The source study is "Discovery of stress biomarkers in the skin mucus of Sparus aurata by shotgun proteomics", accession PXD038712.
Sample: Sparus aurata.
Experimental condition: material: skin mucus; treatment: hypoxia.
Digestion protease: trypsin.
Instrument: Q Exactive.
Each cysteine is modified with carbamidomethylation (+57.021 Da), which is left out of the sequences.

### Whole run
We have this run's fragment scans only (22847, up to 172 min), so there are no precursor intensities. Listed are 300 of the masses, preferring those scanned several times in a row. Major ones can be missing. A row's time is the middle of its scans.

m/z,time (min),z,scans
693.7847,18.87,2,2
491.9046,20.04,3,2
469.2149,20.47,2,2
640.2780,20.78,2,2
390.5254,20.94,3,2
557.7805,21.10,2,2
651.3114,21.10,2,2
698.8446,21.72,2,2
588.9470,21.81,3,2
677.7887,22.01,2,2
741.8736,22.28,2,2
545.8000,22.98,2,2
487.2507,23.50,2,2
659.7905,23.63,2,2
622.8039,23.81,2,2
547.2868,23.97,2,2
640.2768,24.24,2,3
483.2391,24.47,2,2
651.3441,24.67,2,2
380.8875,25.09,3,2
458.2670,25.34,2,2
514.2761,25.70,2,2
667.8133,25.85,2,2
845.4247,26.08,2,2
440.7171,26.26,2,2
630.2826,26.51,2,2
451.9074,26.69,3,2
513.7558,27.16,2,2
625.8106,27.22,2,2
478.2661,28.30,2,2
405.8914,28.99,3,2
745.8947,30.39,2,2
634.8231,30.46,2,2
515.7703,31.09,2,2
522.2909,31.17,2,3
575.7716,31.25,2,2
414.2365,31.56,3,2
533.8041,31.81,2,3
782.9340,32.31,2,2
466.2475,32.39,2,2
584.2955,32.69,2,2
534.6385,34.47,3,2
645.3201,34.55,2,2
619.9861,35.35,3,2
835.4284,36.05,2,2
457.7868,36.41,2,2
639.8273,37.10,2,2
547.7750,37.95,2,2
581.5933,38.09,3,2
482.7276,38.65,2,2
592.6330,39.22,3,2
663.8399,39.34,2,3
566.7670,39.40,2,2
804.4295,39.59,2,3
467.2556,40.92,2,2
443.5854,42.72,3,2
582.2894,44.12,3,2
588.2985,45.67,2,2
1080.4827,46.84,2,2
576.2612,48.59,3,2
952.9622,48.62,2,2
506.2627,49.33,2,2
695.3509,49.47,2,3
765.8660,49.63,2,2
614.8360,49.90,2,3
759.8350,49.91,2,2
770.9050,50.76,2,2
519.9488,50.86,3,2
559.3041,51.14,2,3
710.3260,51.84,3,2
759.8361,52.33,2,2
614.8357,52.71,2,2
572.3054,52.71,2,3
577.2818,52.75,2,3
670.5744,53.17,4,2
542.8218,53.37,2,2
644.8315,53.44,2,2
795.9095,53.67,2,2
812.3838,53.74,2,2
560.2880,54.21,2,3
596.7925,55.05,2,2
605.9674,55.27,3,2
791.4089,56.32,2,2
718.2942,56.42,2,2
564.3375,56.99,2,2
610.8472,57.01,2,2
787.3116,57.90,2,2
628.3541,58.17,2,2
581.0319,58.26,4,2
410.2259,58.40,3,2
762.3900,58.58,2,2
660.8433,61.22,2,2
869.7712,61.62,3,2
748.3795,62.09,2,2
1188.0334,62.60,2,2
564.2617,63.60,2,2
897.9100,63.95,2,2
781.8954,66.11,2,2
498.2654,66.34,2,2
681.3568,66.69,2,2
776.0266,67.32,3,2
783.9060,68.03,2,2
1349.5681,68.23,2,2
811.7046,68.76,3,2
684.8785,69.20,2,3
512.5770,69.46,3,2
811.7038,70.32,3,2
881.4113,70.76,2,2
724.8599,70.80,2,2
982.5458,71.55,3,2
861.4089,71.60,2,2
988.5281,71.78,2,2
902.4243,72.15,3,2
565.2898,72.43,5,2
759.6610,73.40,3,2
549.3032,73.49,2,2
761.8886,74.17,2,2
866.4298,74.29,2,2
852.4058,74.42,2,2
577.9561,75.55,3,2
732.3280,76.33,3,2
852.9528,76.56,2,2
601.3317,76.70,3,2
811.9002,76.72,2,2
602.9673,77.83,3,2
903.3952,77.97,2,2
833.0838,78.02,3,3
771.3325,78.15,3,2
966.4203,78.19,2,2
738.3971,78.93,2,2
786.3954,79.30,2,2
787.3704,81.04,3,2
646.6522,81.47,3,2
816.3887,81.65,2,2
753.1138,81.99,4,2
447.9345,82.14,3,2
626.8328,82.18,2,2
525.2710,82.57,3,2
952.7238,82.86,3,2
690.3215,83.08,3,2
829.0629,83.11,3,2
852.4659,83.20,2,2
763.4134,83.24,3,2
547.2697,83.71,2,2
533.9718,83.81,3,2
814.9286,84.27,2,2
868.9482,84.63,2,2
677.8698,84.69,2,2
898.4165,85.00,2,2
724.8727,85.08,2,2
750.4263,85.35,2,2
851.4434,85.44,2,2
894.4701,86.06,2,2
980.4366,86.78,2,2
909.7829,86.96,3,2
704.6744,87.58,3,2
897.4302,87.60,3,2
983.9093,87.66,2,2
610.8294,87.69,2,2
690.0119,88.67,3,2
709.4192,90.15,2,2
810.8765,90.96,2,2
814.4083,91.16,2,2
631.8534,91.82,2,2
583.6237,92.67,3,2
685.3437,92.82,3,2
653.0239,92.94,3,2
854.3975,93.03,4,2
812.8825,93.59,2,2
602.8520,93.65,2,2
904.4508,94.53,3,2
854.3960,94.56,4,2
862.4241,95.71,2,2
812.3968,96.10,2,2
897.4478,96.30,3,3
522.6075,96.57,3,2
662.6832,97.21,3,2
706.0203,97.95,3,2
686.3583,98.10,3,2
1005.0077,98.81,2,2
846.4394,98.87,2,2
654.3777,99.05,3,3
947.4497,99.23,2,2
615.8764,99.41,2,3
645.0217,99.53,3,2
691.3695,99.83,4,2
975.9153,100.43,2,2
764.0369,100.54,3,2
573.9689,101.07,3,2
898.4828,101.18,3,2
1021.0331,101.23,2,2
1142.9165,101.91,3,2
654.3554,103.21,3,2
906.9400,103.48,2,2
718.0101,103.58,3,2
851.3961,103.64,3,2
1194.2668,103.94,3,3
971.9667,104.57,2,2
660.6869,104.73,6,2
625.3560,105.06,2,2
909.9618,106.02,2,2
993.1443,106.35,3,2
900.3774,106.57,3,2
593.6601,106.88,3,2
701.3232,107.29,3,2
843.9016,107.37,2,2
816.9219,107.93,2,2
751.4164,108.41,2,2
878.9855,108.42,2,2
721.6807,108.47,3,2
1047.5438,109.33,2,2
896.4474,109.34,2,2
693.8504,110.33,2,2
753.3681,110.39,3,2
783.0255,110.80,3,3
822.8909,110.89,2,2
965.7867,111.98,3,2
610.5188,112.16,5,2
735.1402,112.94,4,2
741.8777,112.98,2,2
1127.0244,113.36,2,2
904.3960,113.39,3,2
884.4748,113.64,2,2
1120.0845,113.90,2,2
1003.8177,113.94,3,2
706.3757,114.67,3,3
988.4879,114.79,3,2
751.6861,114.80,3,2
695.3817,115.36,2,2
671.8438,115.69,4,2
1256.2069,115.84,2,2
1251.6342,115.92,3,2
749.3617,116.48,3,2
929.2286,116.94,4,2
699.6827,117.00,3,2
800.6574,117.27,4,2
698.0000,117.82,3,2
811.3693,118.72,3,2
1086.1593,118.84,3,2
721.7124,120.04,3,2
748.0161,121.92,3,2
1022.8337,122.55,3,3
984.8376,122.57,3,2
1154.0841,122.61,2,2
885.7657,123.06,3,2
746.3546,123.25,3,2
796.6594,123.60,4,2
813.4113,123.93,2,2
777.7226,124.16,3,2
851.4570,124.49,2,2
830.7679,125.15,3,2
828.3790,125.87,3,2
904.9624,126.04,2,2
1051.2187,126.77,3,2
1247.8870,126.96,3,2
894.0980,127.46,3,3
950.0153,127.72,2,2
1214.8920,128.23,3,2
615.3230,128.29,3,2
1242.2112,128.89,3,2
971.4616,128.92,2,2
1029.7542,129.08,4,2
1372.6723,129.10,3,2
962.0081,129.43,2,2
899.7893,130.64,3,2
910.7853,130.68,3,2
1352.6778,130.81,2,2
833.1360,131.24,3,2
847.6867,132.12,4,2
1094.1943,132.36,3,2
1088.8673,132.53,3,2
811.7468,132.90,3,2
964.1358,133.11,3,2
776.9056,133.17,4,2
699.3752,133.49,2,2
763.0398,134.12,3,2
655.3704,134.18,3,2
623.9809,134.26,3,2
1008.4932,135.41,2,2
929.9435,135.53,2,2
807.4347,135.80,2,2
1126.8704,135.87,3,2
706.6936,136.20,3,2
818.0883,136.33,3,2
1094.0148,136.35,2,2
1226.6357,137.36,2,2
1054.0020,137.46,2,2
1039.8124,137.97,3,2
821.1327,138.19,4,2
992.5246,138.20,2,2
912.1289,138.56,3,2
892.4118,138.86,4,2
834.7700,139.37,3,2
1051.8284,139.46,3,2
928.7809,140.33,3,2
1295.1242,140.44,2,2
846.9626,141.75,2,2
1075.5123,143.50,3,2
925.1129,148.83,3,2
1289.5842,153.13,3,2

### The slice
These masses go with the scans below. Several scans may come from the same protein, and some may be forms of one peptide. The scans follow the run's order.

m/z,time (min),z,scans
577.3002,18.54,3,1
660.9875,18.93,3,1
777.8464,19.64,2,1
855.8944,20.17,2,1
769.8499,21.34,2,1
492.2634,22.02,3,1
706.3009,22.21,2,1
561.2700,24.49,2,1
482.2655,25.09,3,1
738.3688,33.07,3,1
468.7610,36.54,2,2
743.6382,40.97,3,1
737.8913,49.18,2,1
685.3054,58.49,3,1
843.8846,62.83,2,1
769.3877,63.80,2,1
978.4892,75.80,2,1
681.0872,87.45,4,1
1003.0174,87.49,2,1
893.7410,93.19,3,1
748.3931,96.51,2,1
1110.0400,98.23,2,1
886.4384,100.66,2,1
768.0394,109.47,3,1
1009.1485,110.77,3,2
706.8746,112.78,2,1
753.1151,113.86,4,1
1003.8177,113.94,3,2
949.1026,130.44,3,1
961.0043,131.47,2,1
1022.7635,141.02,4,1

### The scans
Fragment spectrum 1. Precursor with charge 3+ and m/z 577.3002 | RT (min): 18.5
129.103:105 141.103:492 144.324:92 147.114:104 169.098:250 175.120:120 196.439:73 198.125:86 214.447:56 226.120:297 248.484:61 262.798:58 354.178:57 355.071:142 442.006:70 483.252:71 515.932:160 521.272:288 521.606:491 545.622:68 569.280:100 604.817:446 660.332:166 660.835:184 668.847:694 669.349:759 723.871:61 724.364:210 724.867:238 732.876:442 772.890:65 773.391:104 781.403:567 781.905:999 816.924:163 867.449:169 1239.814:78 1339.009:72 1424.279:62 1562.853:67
Proposed sequence: PAPQQGQRPGPQQGQR
Confidence in the match: 90%
Other contenders: none found
Protein: Splicing factor proline/glutamine-rich (sfpq, A0A671YVS8)
What each peak is: {"y1": 175.12, "y8": 867.45, "y11++": 604.82, "y12++": 668.85, "y13++": 732.88, "y14++": 781.40, "y14+++": 521.27, "y15++": 816.92, "b2": 169.10, "y12-NH3++": 660.33, "y13-NH3++": 724.36, "y14-NH3++": 772.89, "a2": 141.10, "internal-PQ-CO": 198.13, "internal-PQ": 226.12, "internal-PQQ": 354.18, "y14+++ isotope": 521.61, "y12-NH3++ isotope": 660.84, "y12++ isotope": 669.35, "y13-NH3++ isotope": 724.87, "y14-NH3++ isotope": 773.39, "y14++ isotope": 781.91}

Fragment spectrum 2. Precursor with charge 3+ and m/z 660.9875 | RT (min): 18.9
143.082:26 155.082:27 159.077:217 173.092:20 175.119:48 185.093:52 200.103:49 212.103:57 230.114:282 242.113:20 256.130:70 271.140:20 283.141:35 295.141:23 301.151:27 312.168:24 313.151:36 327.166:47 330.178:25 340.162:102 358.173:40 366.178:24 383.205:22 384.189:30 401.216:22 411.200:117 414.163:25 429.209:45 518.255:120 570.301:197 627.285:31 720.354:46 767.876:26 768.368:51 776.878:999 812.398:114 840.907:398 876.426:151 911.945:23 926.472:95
Proposed sequence: TGAAGAP[+15.9949]GQDGRP[+15.9949]GPP[+15.9949]GSVGAR
Confidence in the match: 35%
Other contenders: none found
Protein: Collagen, type I, alpha 1a (col1a1a, A0A671YMN4), if the peptide is right
What each peak is: {"y1": 175.12, "y7++": 330.18, "y10": 926.47, "y12++": 570.30, "y15++": 720.35, "y16++": 776.88, "y17++": 812.40, "y18++": 840.91, "y19++": 876.43, "y20++": 911.95, "b2": 159.08, "b3": 230.11, "b4": 301.15, "b5": 358.17, "b6": 429.21, "y16-H2O++": 767.88, "y16-NH3++": 768.37, "b3-H2O": 212.10, "b4-H2O": 283.14, "b5-H2O": 340.16, "b6-H2O": 411.20, "a6": 401.22, "internal-AA": 143.08, "internal-GP": 155.08, "internal-AP[+15.9949]": 185.09, "internal-GAA": 200.10, "internal-GAP[+15.9949]": 242.11, "internal-AAGA": 271.14, "internal-AGAP[+15.9949]": 313.15, "internal-P[+15.9949]GQD": 414.16, "internal-P[+15.9949]GQDGR": 627.29}

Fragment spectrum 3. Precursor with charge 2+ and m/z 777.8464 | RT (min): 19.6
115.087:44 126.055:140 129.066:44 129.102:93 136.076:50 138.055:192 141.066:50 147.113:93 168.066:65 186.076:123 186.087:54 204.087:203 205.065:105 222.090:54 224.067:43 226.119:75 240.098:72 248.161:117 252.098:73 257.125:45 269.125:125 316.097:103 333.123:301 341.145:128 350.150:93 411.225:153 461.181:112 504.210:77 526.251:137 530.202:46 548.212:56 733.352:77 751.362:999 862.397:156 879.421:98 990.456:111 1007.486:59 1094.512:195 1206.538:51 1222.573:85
Proposed sequence: M[+15.9949]GQQSQQPQDYTK
Confidence in the match: 99%
Other contenders: none found
Protein: Far upstream element (FUSE) binding protein 1 (FUBP1, A0A671VBD4)
What each peak is: {"y1": 147.11, "y2": 248.16, "y3": 411.23, "y4": 526.25, "y6": 751.36, "y7": 879.42, "y8": 1007.49, "y9": 1094.51, "y10": 1222.57, "b2": 205.07, "b3": 333.12, "b4": 461.18, "b5": 548.21, "y1-H2O": 129.10, "y6-H2O": 733.35, "y7-NH3": 862.40, "y8-NH3": 990.46, "b2-CH4SO": 141.07, "b3-CH4SO": 269.13, "b3-NH3": 316.10, "b5-H2O": 530.20, "internal-GQ": 186.09, "internal-QP": 226.12, "internal-QQ": 257.13, "internal-PQD": 341.15, "internal-PQDY": 504.21, "immonium Y": 136.08}

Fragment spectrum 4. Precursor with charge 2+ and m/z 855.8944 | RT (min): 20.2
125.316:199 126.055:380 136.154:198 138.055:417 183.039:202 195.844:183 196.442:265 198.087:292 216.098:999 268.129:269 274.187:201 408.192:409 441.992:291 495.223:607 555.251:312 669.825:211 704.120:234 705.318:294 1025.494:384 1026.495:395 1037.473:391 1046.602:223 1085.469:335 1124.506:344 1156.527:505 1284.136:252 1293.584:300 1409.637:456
Proposed sequence: GSATTHMSTQTISCTK
Confidence in the match: 90%
Other contenders: none found
Protein: Fibrinogen alpha chain (fga, A0A671UFZ0)
What each peak is: {"y3": 408.19, "y4": 495.22, "y9": 1025.49, "y10": 1156.53, "y11": 1293.58, "b3": 216.10, "b6": 555.25, "b3-H2O": 198.09, "b11-H2O": 1085.47, "y9 isotope": 1026.50}

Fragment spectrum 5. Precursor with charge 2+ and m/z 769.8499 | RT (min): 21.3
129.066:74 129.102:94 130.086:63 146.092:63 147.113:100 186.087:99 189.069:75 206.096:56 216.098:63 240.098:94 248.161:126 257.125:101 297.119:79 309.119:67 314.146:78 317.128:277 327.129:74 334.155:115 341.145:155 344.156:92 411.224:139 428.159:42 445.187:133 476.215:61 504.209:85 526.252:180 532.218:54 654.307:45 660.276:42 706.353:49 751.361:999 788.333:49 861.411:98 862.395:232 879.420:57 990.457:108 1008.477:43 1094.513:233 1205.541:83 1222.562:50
Against scan 3, the neutral mass is about 15.99 Da lighter. Recurring here: that scan's y1, y2, y3, y4, y6, y7, y9 and y10. Shifted by that mass: scan 3's b2 to 189.07, b3 to 317.13, b4 to 445.19, b5 to 532.22.
Proposed sequence: MGQQSQQPQDYTK
Confidence in the match: 99%
Other contenders: none found
Protein: Far upstream element (FUSE) binding protein 1 (FUBP1, A0A671VBD4)
What each peak is: {"y1": 147.11, "y2": 248.16, "y3": 411.22, "y4": 526.25, "y5": 654.31, "y6": 751.36, "y7": 879.42, "y9": 1094.51, "y10": 1222.56, "b2": 189.07, "b3": 317.13, "b4": 445.19, "b5": 532.22, "b6": 660.28, "b7": 788.33, "y1-H2O": 129.10, "y1-NH3": 130.09, "y7-H2O": 861.41, "y7-NH3": 862.40, "y8-NH3": 990.46, "y10-NH3": 1205.54, "b4-NH3": 428.16, "internal-GQ": 186.09, "internal-QS": 216.10, "internal-QQ": 257.13, "internal-GQQ": 314.15, "internal-PQD": 341.15, "internal-QQS": 344.16, "internal-PQDY": 504.21}

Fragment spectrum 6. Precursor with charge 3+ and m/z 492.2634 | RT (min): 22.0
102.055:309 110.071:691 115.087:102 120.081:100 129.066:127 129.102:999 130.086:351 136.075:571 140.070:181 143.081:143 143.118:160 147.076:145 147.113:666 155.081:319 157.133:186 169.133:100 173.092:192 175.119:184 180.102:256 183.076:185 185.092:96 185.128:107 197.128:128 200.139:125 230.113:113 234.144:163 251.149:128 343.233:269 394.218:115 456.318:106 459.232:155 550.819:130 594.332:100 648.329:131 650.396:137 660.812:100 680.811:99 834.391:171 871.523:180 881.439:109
Proposed sequence: EASSTQDTAKLPVK
Confidence in the match: 90%
Other contenders: none found
Protein: Tyrosine-protein kinase (CSK, A0A671WV05)
What each peak is: {"y1": 147.11, "y3": 343.23, "y4": 456.32, "y8": 871.52, "y10++": 550.82, "y11++": 594.33, "y1-H2O": 129.10, "y1-NH3": 130.09, "b2-H2O": 183.08, "a1": 102.06, "a2": 173.09}

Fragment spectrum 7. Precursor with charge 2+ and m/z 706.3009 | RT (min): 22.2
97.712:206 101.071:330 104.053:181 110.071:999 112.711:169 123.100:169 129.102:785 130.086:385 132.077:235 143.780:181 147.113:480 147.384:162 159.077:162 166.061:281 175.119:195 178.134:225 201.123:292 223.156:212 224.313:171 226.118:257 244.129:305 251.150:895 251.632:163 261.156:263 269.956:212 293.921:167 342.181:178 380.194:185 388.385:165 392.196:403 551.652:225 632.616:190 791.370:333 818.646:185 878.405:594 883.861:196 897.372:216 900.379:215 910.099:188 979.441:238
Proposed sequence: ASNCTSN[+0.9840]GNLMNK
Confidence in the match: 85%
Other contenders: ASNCTSNGN[+0.9840]LMNK, 10%
Too few site-determining ions to place the modification firmly.
Protein: Proteoglycan 4-like (LOC115566136, A0A671XEP0)
What each peak is, taking the likeliest candidate: {"y1": 147.11, "y2": 261.16, "y3": 392.20, "y7": 791.37, "y8": 878.41, "b2": 159.08, "y1-H2O": 129.10, "y1-NH3": 130.09, "y2-NH3": 244.13, "immonium M": 104.05}

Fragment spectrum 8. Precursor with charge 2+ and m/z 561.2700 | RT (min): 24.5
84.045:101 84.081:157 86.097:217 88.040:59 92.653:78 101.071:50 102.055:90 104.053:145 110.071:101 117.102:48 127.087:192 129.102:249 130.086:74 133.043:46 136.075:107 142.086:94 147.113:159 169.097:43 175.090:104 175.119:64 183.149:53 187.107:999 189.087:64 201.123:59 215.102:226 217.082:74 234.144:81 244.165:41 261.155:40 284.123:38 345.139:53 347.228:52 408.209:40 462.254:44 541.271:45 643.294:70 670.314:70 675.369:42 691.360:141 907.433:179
Proposed sequence: DVSETQDLSK
Confidence in the match: 99%
Other contenders: none found
Protein: Alpha-aminoadipic semialdehyde synthase, mitochondrial (AASS, A0A671V437)
What each peak is: {"y1": 147.11, "y2": 234.14, "y3": 347.23, "y4": 462.25, "y6": 691.36, "y8": 907.43, "b2": 215.10, "y1-H2O": 129.10, "y1-NH3": 130.09, "b3-H2O": 284.12, "a1": 88.04, "a2": 187.11, "internal-SE-CO": 189.09, "internal-LS": 201.12, "internal-SE": 217.08, "internal-TQD": 345.14, "immonium E-H2O": 84.05, "immonium K-NH3": 84.08, "immonium L/I": 86.10, "immonium Q": 101.07, "immonium E": 102.06}
Probable second peptide in the scan: SRPAEEMDSGPISSSK, charge 3, m/z 559.93; its peaks: y4 408.21, b5 541.27, b6 670.31, y7 675.37

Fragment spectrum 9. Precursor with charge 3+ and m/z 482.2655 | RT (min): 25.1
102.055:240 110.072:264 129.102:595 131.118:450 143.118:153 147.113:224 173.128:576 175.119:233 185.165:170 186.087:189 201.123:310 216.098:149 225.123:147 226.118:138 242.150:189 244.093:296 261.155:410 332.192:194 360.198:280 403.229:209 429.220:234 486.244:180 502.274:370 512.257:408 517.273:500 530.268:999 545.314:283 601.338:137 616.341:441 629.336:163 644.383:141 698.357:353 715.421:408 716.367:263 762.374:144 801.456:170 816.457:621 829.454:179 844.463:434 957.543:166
Proposed sequence: TILCKEVPSGNVK
Confidence in the match: 90%
Other contenders: none found
Protein: Chromobox 1 (cbx1a, A0A671TY86)
What each peak is: {"y1": 147.11, "y6": 601.34, "y8": 829.45, "y9": 957.54, "b5": 616.34, "b7": 844.46, "y1-H2O": 129.10, "immonium E": 102.06}

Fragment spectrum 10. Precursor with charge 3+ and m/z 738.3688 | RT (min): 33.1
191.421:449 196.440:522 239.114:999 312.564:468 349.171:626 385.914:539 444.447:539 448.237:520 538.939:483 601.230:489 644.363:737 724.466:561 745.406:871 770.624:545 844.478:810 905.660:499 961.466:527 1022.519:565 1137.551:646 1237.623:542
Proposed sequence: VSGKEPEQQEDAAVTPVVSDK
Confidence in the match: 90%
Other contenders: none found
Protein: Rab11 family-interacting protein 1-like (rab11fip1a, A0A671U9P5)
What each peak is: {"y3": 349.17, "y4": 448.24, "y6": 644.36, "y7": 745.41, "y8": 844.48}

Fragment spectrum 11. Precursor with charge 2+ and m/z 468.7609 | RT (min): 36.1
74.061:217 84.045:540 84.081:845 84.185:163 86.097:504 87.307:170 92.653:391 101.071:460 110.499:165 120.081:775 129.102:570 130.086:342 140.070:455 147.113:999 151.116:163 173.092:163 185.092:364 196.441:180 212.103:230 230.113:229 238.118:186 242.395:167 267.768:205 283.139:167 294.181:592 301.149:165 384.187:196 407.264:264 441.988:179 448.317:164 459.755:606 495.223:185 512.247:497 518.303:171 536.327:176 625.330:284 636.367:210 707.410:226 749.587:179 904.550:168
Proposed sequence: QTATQLFK
Confidence in the match: 99%
Other contenders: none found
Protein: 60S ribosomal protein L7a (RPL7A, A0A671W8S7)
What each peak is: {"y1": 147.11, "y2": 294.18, "y3": 407.26, "y5": 636.37, "y6": 707.41, "b2": 230.11, "b3": 301.15, "y1-H2O": 129.10, "y1-NH3": 130.09, "b2-H2O": 212.10, "b3-H2O": 283.14, "b4-H2O": 384.19, "b5-H2O": 512.25, "b6-H2O": 625.33, "a1": 101.07, "parent-H2O++": 459.76, "internal-TA": 173.09, "immonium T": 74.06, "immonium Q-NH3": 84.05, "immonium K-NH3": 84.08, "immonium L/I": 86.10, "immonium F": 120.08}

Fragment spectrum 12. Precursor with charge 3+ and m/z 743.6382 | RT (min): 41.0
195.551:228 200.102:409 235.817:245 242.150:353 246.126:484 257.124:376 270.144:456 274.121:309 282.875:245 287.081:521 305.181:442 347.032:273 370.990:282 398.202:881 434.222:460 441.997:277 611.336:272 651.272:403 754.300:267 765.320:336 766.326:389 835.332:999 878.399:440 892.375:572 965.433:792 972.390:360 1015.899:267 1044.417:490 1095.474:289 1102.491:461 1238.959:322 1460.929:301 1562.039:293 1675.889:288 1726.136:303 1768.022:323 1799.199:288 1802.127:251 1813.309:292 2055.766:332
Proposed sequence: AAGSCLYDECHSLNGCETGK
Confidence in the match: 90%
Other contenders: none found
Protein: Mono-ADP ribosylhydrolase 2 (macrod2, A0A671YPJ0)
What each peak is: {"y3": 305.18, "y4": 434.22, "y6": 651.27, "y7": 765.32, "y8": 878.40, "y9": 965.43, "y10": 1102.49, "y14++": 835.33, "b3": 200.10}

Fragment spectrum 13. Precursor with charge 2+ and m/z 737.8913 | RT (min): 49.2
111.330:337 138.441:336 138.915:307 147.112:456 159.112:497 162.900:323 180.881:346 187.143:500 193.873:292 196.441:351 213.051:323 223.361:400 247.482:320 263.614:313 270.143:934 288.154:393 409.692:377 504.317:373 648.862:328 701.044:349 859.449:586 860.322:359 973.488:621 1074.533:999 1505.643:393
Proposed sequence: SVTLTGGPESIQSAK
Confidence in the match: 90%
Other contenders: none found
Protein: Far upstream element (FUSE) binding protein 1 (FUBP1, A0A671VBD4)
What each peak is: {"y1": 147.11, "y8": 859.45, "y10": 973.49, "y11": 1074.53, "b3": 288.15, "b3-H2O": 270.14, "a2": 159.11}

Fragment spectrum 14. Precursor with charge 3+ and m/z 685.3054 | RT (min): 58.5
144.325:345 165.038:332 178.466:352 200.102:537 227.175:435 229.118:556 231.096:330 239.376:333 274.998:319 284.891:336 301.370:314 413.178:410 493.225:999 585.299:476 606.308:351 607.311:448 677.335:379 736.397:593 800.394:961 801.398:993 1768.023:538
Proposed sequence: VEEVYEGGPECQALGDSSK
Confidence in the match: 60%
Other contenders: none found
Protein: Fibrinogen alpha chain (fga, A0A671UFZ0), if the peptide is right
What each peak is: {"y5": 493.23, "y6": 606.31, "y7": 677.34, "b2": 229.12}

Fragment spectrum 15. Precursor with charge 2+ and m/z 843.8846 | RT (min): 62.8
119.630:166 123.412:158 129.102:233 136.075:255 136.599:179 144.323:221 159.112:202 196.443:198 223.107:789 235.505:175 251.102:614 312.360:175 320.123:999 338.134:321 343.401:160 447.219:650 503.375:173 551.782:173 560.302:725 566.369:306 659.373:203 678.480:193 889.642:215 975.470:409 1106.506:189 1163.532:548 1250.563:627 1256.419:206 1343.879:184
Proposed sequence: SYSVSGMDNSVIGNEK
Confidence in the match: 99%
Other contenders: none found
Protein: Keratin, type I cytoskeletal 13-like (LOC115575999, A0A671WD09) (or a close relative)
What each peak is: {"y4": 447.22, "y5": 560.30, "y6": 659.37, "y9": 975.47, "y10": 1106.51, "y11": 1163.53, "y12": 1250.56, "b2": 251.10, "b3": 338.13, "y1-H2O": 129.10, "b3-H2O": 320.12, "a2": 223.11, "immonium Y": 136.08}

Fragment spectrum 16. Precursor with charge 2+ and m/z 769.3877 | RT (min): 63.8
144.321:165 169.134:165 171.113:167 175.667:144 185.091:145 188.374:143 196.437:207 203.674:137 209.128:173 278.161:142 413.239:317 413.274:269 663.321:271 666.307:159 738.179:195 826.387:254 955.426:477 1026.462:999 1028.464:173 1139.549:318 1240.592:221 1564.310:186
Proposed sequence: VPTTLAEYCVQTR
Confidence in the match: 99%
Other contenders: none found
Protein: E2 ubiquitin-conjugating enzyme (ube2r2, A0A671U219)
What each peak is: {"y5": 663.32, "y6": 826.39, "y7": 955.43, "y8": 1026.46, "y9": 1139.55, "y10": 1240.59, "a2": 169.13, "internal-PTTL": 413.24}

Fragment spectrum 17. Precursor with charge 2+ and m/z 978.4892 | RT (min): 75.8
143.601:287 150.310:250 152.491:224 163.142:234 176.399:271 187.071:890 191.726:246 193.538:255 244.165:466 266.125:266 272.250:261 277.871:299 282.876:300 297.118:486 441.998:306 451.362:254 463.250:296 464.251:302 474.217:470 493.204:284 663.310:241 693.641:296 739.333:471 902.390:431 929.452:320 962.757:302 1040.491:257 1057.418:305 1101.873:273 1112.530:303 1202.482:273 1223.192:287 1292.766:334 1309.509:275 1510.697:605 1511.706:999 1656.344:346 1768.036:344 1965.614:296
Proposed sequence: not identified

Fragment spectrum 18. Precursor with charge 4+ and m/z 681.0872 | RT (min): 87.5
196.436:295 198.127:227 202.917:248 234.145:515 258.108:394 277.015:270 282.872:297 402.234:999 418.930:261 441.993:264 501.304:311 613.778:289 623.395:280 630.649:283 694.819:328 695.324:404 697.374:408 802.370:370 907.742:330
Proposed sequence: GRPAPAFHNNDGPGMTVQEIMVPASK
Confidence in the match: 60%
Other contenders: none found
Protein: Far upstream element (FUSE) binding protein 1 (FUBP1, A0A671VBD4), if the peptide is right
What each peak is: {"y2": 234.15, "y4": 402.23, "y5": 501.30, "b7": 697.37, "b14++": 694.82, "b16-NH3++": 802.37, "internal-QE": 258.11, "b14++ isotope": 695.32}

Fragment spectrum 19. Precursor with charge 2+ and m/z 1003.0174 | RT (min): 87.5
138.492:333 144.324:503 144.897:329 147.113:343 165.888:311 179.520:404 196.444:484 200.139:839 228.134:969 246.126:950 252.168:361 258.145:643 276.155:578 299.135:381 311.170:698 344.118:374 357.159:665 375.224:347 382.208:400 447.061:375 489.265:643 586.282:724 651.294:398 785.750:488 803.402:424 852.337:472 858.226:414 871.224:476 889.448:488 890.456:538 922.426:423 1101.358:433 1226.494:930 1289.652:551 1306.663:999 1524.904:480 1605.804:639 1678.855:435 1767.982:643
Proposed sequence: NLTAGELGEFKDQLNVEK
Confidence in the match: 90%
Other contenders: none found
Protein: PYD and CARD domain containing (LOC115567534, A0A671Y486)
What each peak is: {"y1": 147.11, "y2": 276.16, "y3": 375.22, "y4": 489.27, "y11": 1306.66, "y14": 1605.80, "y14++": 803.40, "y16++": 889.45, "b2": 228.13, "b6": 586.28, "y2-H2O": 258.15, "b3-H2O": 311.17, "b4-H2O": 382.21, "a2": 200.14}

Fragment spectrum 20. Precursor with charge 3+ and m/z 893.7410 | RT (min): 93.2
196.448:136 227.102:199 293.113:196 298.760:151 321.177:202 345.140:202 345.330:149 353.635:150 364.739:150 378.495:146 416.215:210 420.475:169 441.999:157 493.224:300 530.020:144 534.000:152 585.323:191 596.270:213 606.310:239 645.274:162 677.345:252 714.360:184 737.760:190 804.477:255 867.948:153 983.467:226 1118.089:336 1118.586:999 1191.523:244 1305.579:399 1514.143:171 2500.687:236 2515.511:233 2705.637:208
Proposed sequence: DGPVEKVEEVYEGGPECQALGDSSK
Confidence in the match: 90%
Other contenders: none found
Protein: Fibrinogen alpha chain (fga, A0A671UFZ0)
What each peak is: {"y3": 321.18, "y5": 493.22, "y6": 606.31, "y7": 677.35, "y11": 1191.52, "y11++": 596.27, "y13": 1305.58, "b9": 983.47}

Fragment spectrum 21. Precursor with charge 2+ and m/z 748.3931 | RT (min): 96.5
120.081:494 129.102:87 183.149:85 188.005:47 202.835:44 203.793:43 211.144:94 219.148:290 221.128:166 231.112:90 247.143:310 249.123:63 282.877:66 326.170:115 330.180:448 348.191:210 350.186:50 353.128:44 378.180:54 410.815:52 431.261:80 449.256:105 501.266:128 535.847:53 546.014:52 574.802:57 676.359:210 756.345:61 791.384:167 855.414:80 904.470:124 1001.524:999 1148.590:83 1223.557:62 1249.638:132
Proposed sequence: VFTFPLDSGTANVK
Confidence in the match: 99%
Other contenders: none found
Protein: Pentraxin family member (LOC115570704, A0A671V938)
What each peak is: {"y4": 431.26, "y7": 676.36, "y8": 791.38, "y9": 904.47, "y10": 1001.52, "y10++": 501.27, "y11": 1148.59, "y11++": 574.80, "y12": 1249.64, "b2": 247.14, "b3": 348.19, "y1-H2O": 129.10, "b3-H2O": 330.18, "a2": 219.15, "internal-PL-CO": 183.15, "internal-PL": 211.14, "internal-FT-CO": 221.13, "internal-FT-H2O": 231.11, "internal-FT": 249.12, "internal-PLD": 326.17, "immonium F": 120.08}

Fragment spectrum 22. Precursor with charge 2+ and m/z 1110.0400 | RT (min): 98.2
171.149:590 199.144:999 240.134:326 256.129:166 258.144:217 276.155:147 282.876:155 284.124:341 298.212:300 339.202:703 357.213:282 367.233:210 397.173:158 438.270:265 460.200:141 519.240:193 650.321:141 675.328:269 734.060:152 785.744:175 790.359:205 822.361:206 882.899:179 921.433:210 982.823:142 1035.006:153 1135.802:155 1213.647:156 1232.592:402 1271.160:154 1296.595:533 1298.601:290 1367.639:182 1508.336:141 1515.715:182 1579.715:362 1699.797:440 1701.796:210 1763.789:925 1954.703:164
Proposed sequence: VVVSAPSPDAPMFVM[+15.9949]GVNEEK
Confidence in the match: 99%
Other contenders: none found
Protein: Glyceraldehyde-3-phosphate dehydrogenase (GAPDHS, A0A671WFH9)
What each peak is: {"y2": 276.16, "y4": 519.24, "y6": 675.33, "y7": 822.36, "y8": 921.43, "y11": 1296.60, "y12": 1367.64, "y14": 1579.72, "y14++": 790.36, "y16": 1763.79, "b2": 199.14, "b3": 298.21, "y2-H2O": 258.14, "y11-CH4SO": 1232.59, "y14-CH4SO": 1515.72, "y16-CH4SO": 1699.80, "b4-H2O": 367.23, "b5-H2O": 438.27, "a2": 171.15, "internal-SAP": 256.13, "internal-PDA": 284.12, "internal-VVSA": 357.21, "internal-PSPD": 397.17}

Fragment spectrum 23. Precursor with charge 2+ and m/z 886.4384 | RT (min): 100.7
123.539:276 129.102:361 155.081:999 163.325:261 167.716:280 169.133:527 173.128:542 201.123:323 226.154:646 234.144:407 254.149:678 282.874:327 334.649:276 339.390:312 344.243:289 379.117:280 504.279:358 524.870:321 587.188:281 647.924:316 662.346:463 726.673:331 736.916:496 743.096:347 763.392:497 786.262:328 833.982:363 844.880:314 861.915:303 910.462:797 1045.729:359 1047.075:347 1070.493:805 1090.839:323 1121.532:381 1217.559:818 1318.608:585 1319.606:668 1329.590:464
Proposed sequence: SIGPVTFCFTGTGNVSK
Confidence in the match: 99%
Other contenders: none found
Protein: Alpha-aminoadipic semialdehyde synthase, mitochondrial (AASS, A0A671V437)
What each peak is: {"y2": 234.14, "y5": 504.28, "y7": 662.35, "y8": 763.39, "y9": 910.46, "y10": 1070.49, "y11": 1217.56, "y12": 1318.61, "b2": 201.12, "y1-H2O": 129.10, "a2": 173.13, "internal-GPV": 254.15, "y12 isotope": 1319.61}

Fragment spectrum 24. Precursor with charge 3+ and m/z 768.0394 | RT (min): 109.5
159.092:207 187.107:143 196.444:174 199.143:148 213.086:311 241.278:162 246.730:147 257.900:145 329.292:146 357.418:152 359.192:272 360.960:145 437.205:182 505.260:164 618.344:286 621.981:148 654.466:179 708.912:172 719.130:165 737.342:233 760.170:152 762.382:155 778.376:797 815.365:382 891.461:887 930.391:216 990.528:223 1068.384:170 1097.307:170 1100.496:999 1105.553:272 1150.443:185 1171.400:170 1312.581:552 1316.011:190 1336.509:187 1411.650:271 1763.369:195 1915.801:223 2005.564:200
Proposed sequence: GLDWVREEDPDVLCLQETK
Confidence in the match: 90%
Other contenders: none found
Protein: DNA-(apurinic or apyrimidinic site) endonuclease (APEX1, A0A671VI81)
What each peak is: {"y4": 505.26, "y5": 618.34, "y6": 778.38, "y7": 891.46, "y8": 990.53, "y9": 1105.55, "b9": 1100.50, "b11": 1312.58, "b12": 1411.65, "y3-H2O": 359.19, "internal-DP": 213.09, "immonium W": 159.09}

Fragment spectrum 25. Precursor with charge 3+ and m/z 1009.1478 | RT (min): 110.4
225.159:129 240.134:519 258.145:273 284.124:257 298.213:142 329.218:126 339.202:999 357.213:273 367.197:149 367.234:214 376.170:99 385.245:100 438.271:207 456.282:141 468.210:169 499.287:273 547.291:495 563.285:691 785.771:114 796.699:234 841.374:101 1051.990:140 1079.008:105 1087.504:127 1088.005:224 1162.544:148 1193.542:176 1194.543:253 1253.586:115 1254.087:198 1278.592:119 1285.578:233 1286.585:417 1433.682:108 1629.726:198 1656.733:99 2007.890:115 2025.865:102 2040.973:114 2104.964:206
Proposed sequence: VVVSAPSPDAPMFVMGVNEEKYDPATM[+15.9949]K
Confidence in the match: 80%
Other contenders: VVVSAPSPDAPMFVM[+15.9949]GVNEEKYDPATMK, 5%
Too few site-determining ions to place the modification firmly.
Protein: Glyceraldehyde-3-phosphate dehydrogenase (GAPDHS, A0A671WFH9)
What each peak is, taking the likeliest candidate: {"y5": 563.29, "y7": 841.37, "y18++": 1051.99, "y19++": 1087.50, "y21++": 1193.54, "y23++": 1285.58, "b3": 298.21, "b4": 385.25, "b5": 456.28, "y5-CH4SO": 499.29, "y13-CH4SO": 1433.68, "y23-CH4SO++": 1253.59, "b4-H2O": 367.23, "b5-H2O": 438.27, "internal-VSA-H2O": 240.13, "internal-VSA": 258.15, "internal-PDA": 284.12, "internal-VVSA": 357.21, "internal-PMF": 376.17, "internal-PSPDA": 468.21, "y19++ isotope": 1088.01, "y23-CH4SO++ isotope": 1254.09}

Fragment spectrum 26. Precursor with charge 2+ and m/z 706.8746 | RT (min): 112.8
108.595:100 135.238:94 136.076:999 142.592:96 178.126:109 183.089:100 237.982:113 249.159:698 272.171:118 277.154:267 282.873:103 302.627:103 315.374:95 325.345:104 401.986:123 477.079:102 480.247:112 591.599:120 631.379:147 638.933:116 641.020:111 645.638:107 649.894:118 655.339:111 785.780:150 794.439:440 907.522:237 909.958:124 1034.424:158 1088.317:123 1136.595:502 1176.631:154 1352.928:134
Proposed sequence: YLNDLYTLELR
Confidence in the match: 90%
Other contenders: none found
Protein: Host cell factor 1 (hcfc1a, A0A671W5X0)
What each peak is: {"y5": 631.38, "y6": 794.44, "y7": 907.52, "y9": 1136.60, "b2": 277.15, "a2": 249.16, "immonium Y": 136.08}

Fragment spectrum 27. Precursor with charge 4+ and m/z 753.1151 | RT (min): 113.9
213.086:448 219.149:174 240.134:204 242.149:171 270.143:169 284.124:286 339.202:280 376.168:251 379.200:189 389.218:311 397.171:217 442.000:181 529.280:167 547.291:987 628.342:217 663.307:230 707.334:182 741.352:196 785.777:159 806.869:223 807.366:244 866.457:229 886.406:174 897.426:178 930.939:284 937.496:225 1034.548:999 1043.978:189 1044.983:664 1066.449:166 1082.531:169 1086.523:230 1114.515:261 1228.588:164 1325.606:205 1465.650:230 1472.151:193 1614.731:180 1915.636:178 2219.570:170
Proposed sequence: VVVSAPSPDAPMFVMGVNEEKYDPATMK
Confidence in the match: 90%
Other contenders: none found
Protein: Glyceraldehyde-3-phosphate dehydrogenase (GAPDHS, A0A671WFH9)
What each peak is: {"y3": 379.20, "y5": 547.29, "y9": 1082.53, "y11": 1325.61, "y11++": 663.31, "y13++": 741.35, "y14++": 806.87, "y18++": 1043.98, "y5-H2O": 529.28, "y7-H2O": 807.37, "internal-PAT": 270.14, "internal-PDA": 284.12, "internal-PMF": 376.17, "internal-PSPD": 397.17}

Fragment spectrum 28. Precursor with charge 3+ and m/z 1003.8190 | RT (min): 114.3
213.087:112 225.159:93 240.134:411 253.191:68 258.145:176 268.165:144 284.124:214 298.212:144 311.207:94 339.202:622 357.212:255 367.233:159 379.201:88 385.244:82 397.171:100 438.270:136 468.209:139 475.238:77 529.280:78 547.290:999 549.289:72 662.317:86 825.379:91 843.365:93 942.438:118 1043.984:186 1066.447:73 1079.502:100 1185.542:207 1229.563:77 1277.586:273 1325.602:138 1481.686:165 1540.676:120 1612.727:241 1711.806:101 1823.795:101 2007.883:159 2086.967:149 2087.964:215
Same neutral mass as scan 27, at another charge and at about the same time. Shared peaks include that scan's y3, y5, y11 and y18++.
Proposed sequence: VVVSAPSPDAPMFVMGVNEEKYDPATMK
Confidence in the match: 99%
Other contenders: none found
Protein: Glyceraldehyde-3-phosphate dehydrogenase (GAPDHS, A0A671WFH9)
What each peak is: {"y3": 379.20, "y5": 547.29, "y6": 662.32, "y7": 825.38, "y11": 1325.60, "y13": 1481.69, "y14": 1612.73, "y15": 1711.81, "y18": 2086.97, "y18++": 1043.98, "y19++": 1079.50, "y21++": 1185.54, "y23++": 1277.59, "b3": 298.21, "b4": 385.24, "y5-H2O": 529.28, "b4-H2O": 367.23, "b5-H2O": 438.27, "internal-PD": 213.09, "internal-EK-H2O": 240.13, "internal-EK": 258.15, "internal-PDA": 284.12, "internal-VVSA": 357.21, "internal-PSPD": 397.17, "internal-PSPDA": 468.21, "internal-PMFV": 475.24, "y18 isotope": 2087.96}

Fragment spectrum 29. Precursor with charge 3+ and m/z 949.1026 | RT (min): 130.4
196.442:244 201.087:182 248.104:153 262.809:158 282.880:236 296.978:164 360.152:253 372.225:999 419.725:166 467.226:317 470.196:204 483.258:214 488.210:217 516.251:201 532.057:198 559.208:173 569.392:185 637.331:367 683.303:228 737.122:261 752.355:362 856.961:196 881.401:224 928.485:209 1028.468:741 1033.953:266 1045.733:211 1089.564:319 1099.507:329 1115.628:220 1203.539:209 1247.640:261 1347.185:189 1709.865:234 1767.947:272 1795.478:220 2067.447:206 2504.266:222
Proposed sequence: ELLCTQMGLSPSVSNEAFEDAVYER
Confidence in the match: 90%
Other contenders: none found
Protein: Alpha-aminoadipic semialdehyde synthase, mitochondrial (AASS, A0A671V437)
What each peak is: {"y3": 467.23, "y5": 637.33, "y6": 752.36, "y7": 881.40, "y8": 1028.47, "y9": 1099.51, "b4": 516.25}

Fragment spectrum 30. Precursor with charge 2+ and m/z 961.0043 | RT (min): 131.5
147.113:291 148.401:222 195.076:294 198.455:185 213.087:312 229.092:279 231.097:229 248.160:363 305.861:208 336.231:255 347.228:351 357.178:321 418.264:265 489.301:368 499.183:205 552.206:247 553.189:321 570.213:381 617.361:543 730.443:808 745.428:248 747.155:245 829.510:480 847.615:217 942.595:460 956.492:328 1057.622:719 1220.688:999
Proposed sequence: ETENGGLYDIVLQAAVTK
Confidence in the match: 90%
Other contenders: none found
Protein: Butyrophilin-like protein 1 (LOC115583282, A0A671UH75)
What each peak is: {"y1": 147.11, "y2": 248.16, "y3": 347.23, "y4": 418.26, "y5": 489.30, "y6": 617.36, "y7": 730.44, "y8": 829.51, "y9": 942.60, "y10": 1057.62, "y11": 1220.69, "b2": 231.10, "b2-H2O": 213.09, "b6-H2O": 570.21, "internal-NGG": 229.09}

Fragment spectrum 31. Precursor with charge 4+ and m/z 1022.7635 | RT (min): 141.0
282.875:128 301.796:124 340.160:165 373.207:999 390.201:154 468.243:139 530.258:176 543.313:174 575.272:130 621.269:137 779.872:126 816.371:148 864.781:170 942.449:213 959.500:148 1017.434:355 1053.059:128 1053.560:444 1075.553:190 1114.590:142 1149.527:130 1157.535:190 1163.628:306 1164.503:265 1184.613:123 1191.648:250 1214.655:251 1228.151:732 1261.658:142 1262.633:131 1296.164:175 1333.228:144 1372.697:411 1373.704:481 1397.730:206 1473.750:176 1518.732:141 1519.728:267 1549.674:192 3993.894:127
Proposed sequence: ALDRCTEGVFLLTTSPRPVLVEPLEQFDDEDGLPEK with an M+2 precursor
Confidence in the match: 90%
Other contenders: none found
Protein: Splicing factor proline/glutamine-rich (sfpq, A0A671YVS8)
What each peak is: {"y3": 373.21, "y5": 543.31, "y9": 1017.43, "y10": 1164.50, "y14++": 816.37, "b10": 1149.53, "b10++": 575.27, "b11": 1262.63, "b17++": 959.50, "b21++": 1163.63, "b22++": 1228.15, "b24++": 1333.23, "b25++": 1397.73, "internal-PLEQ": 468.24}

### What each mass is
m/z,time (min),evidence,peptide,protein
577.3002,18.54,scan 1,PAPQQGQRPGPQQGQR,sfpq
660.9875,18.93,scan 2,TGAAGAP[+15.9949]GQDGRP[+15.9949]GPP[+15.9949]GSVGAR (only a guess),"col1a1a, if the peptide is right"
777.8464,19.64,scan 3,M[+15.9949]GQQSQQPQDYTK,FUBP1
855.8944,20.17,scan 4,GSATTHMSTQTISCTK,fga
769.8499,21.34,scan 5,MGQQSQQPQDYTK,FUBP1
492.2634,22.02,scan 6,EASSTQDTAKLPVK,CSK
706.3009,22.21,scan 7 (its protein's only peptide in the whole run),ASNCTSN[+0.9840]GNLMNK (site uncertain),Proteoglycan 4-like (A0A671XEP0) (rests on one peptide)
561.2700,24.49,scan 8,DVSETQDLSK,AASS
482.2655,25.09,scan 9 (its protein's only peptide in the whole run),TILCKEVPSGNVK,cbx1a (rests on one peptide)
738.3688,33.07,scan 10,VSGKEPEQQEDAAVTPVVSDK,rab11fip1a
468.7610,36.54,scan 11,QTATQLFK,RPL7A
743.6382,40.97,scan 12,AAGSCLYDECHSLNGCETGK,macrod2
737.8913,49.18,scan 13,SVTLTGGPESIQSAK,FUBP1
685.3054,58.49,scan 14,VEEVYEGGPECQALGDSSK (uncertain),"fga, if the peptide is right"
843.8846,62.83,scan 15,SYSVSGMDNSVIGNEK,"Keratin, type I cytoskeletal 13-like (A0A671WD09) (or a close relative)"
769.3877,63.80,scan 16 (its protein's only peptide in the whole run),VPTTLAEYCVQTR,ube2r2 (rests on one peptide)
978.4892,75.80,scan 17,not assigned,-
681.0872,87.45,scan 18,GRPAPAFHNNDGPGMTVQEIMVPASK (uncertain),"FUBP1, if the peptide is right"
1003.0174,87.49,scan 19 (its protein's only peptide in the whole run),NLTAGELGEFKDQLNVEK,PYD and CARD domain containing (A0A671Y486) (rests on one peptide)
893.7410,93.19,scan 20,DGPVEKVEEVYEGGPECQALGDSSK,fga
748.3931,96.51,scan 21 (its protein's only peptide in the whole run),VFTFPLDSGTANVK,Pentraxin family member (A0A671V938) (rests on one peptide)
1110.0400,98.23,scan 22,VVVSAPSPDAPMFVM[+15.9949]GVNEEK,GAPDHS
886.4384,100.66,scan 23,SIGPVTFCFTGTGNVSK,AASS
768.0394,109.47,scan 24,GLDWVREEDPDVLCLQETK,APEX1
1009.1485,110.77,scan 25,VVVSAPSPDAPMFVMGVNEEKYDPATM[+15.9949]K (site uncertain),GAPDHS
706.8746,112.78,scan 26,YLNDLYTLELR,hcfc1a
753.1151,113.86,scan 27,VVVSAPSPDAPMFVMGVNEEKYDPATMK,GAPDHS
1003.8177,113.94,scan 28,VVVSAPSPDAPMFVMGVNEEKYDPATMK,GAPDHS
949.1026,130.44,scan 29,ELLCTQMGLSPSVSNEAFEDAVYER,AASS
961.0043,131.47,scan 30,ETENGGLYDIVLQAAVTK,Butyrophilin-like protein 1 (A0A671UH75)
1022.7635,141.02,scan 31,ALDRCTEGVFLLTTSPRPVLVEPLEQFDDEDGLPEK with an M+2 precursor,sfpq

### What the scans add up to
- Scans 1 and 31: 2 peptides of Splicing factor proline/glutamine-rich (sfpq, A0A671YVS8). These scans cover residues 185-200 and 413-448 of its 676 residues.
- Scans 3, 5 and 13: 2 peptides of Far upstream element (FUSE) binding protein 1 (FUBP1, A0A671VBD4). These scans cover residues 145-159 and 592-604 of its 679 residues. Scan 18 may belong here too.
- Scans 4 and 20: 2 peptides of Fibrinogen alpha chain (fga, A0A671UFZ0). These scans cover residues 364-379 and 390-414 of its 723 residues. Scan 14 may belong here too.
- Scans 8, 23 and 29: 3 peptides of Alpha-aminoadipic semialdehyde synthase, mitochondrial (AASS, A0A671V437). These scans cover residues 296-312, 333-342 and 831-855 of its 995 residues.
- Scans 22, 25, 27 and 28: 2 peptides of Glyceraldehyde-3-phosphate dehydrogenase (GAPDHS, A0A671WFH9). These scans cover residues 118-145 of its 335 residues.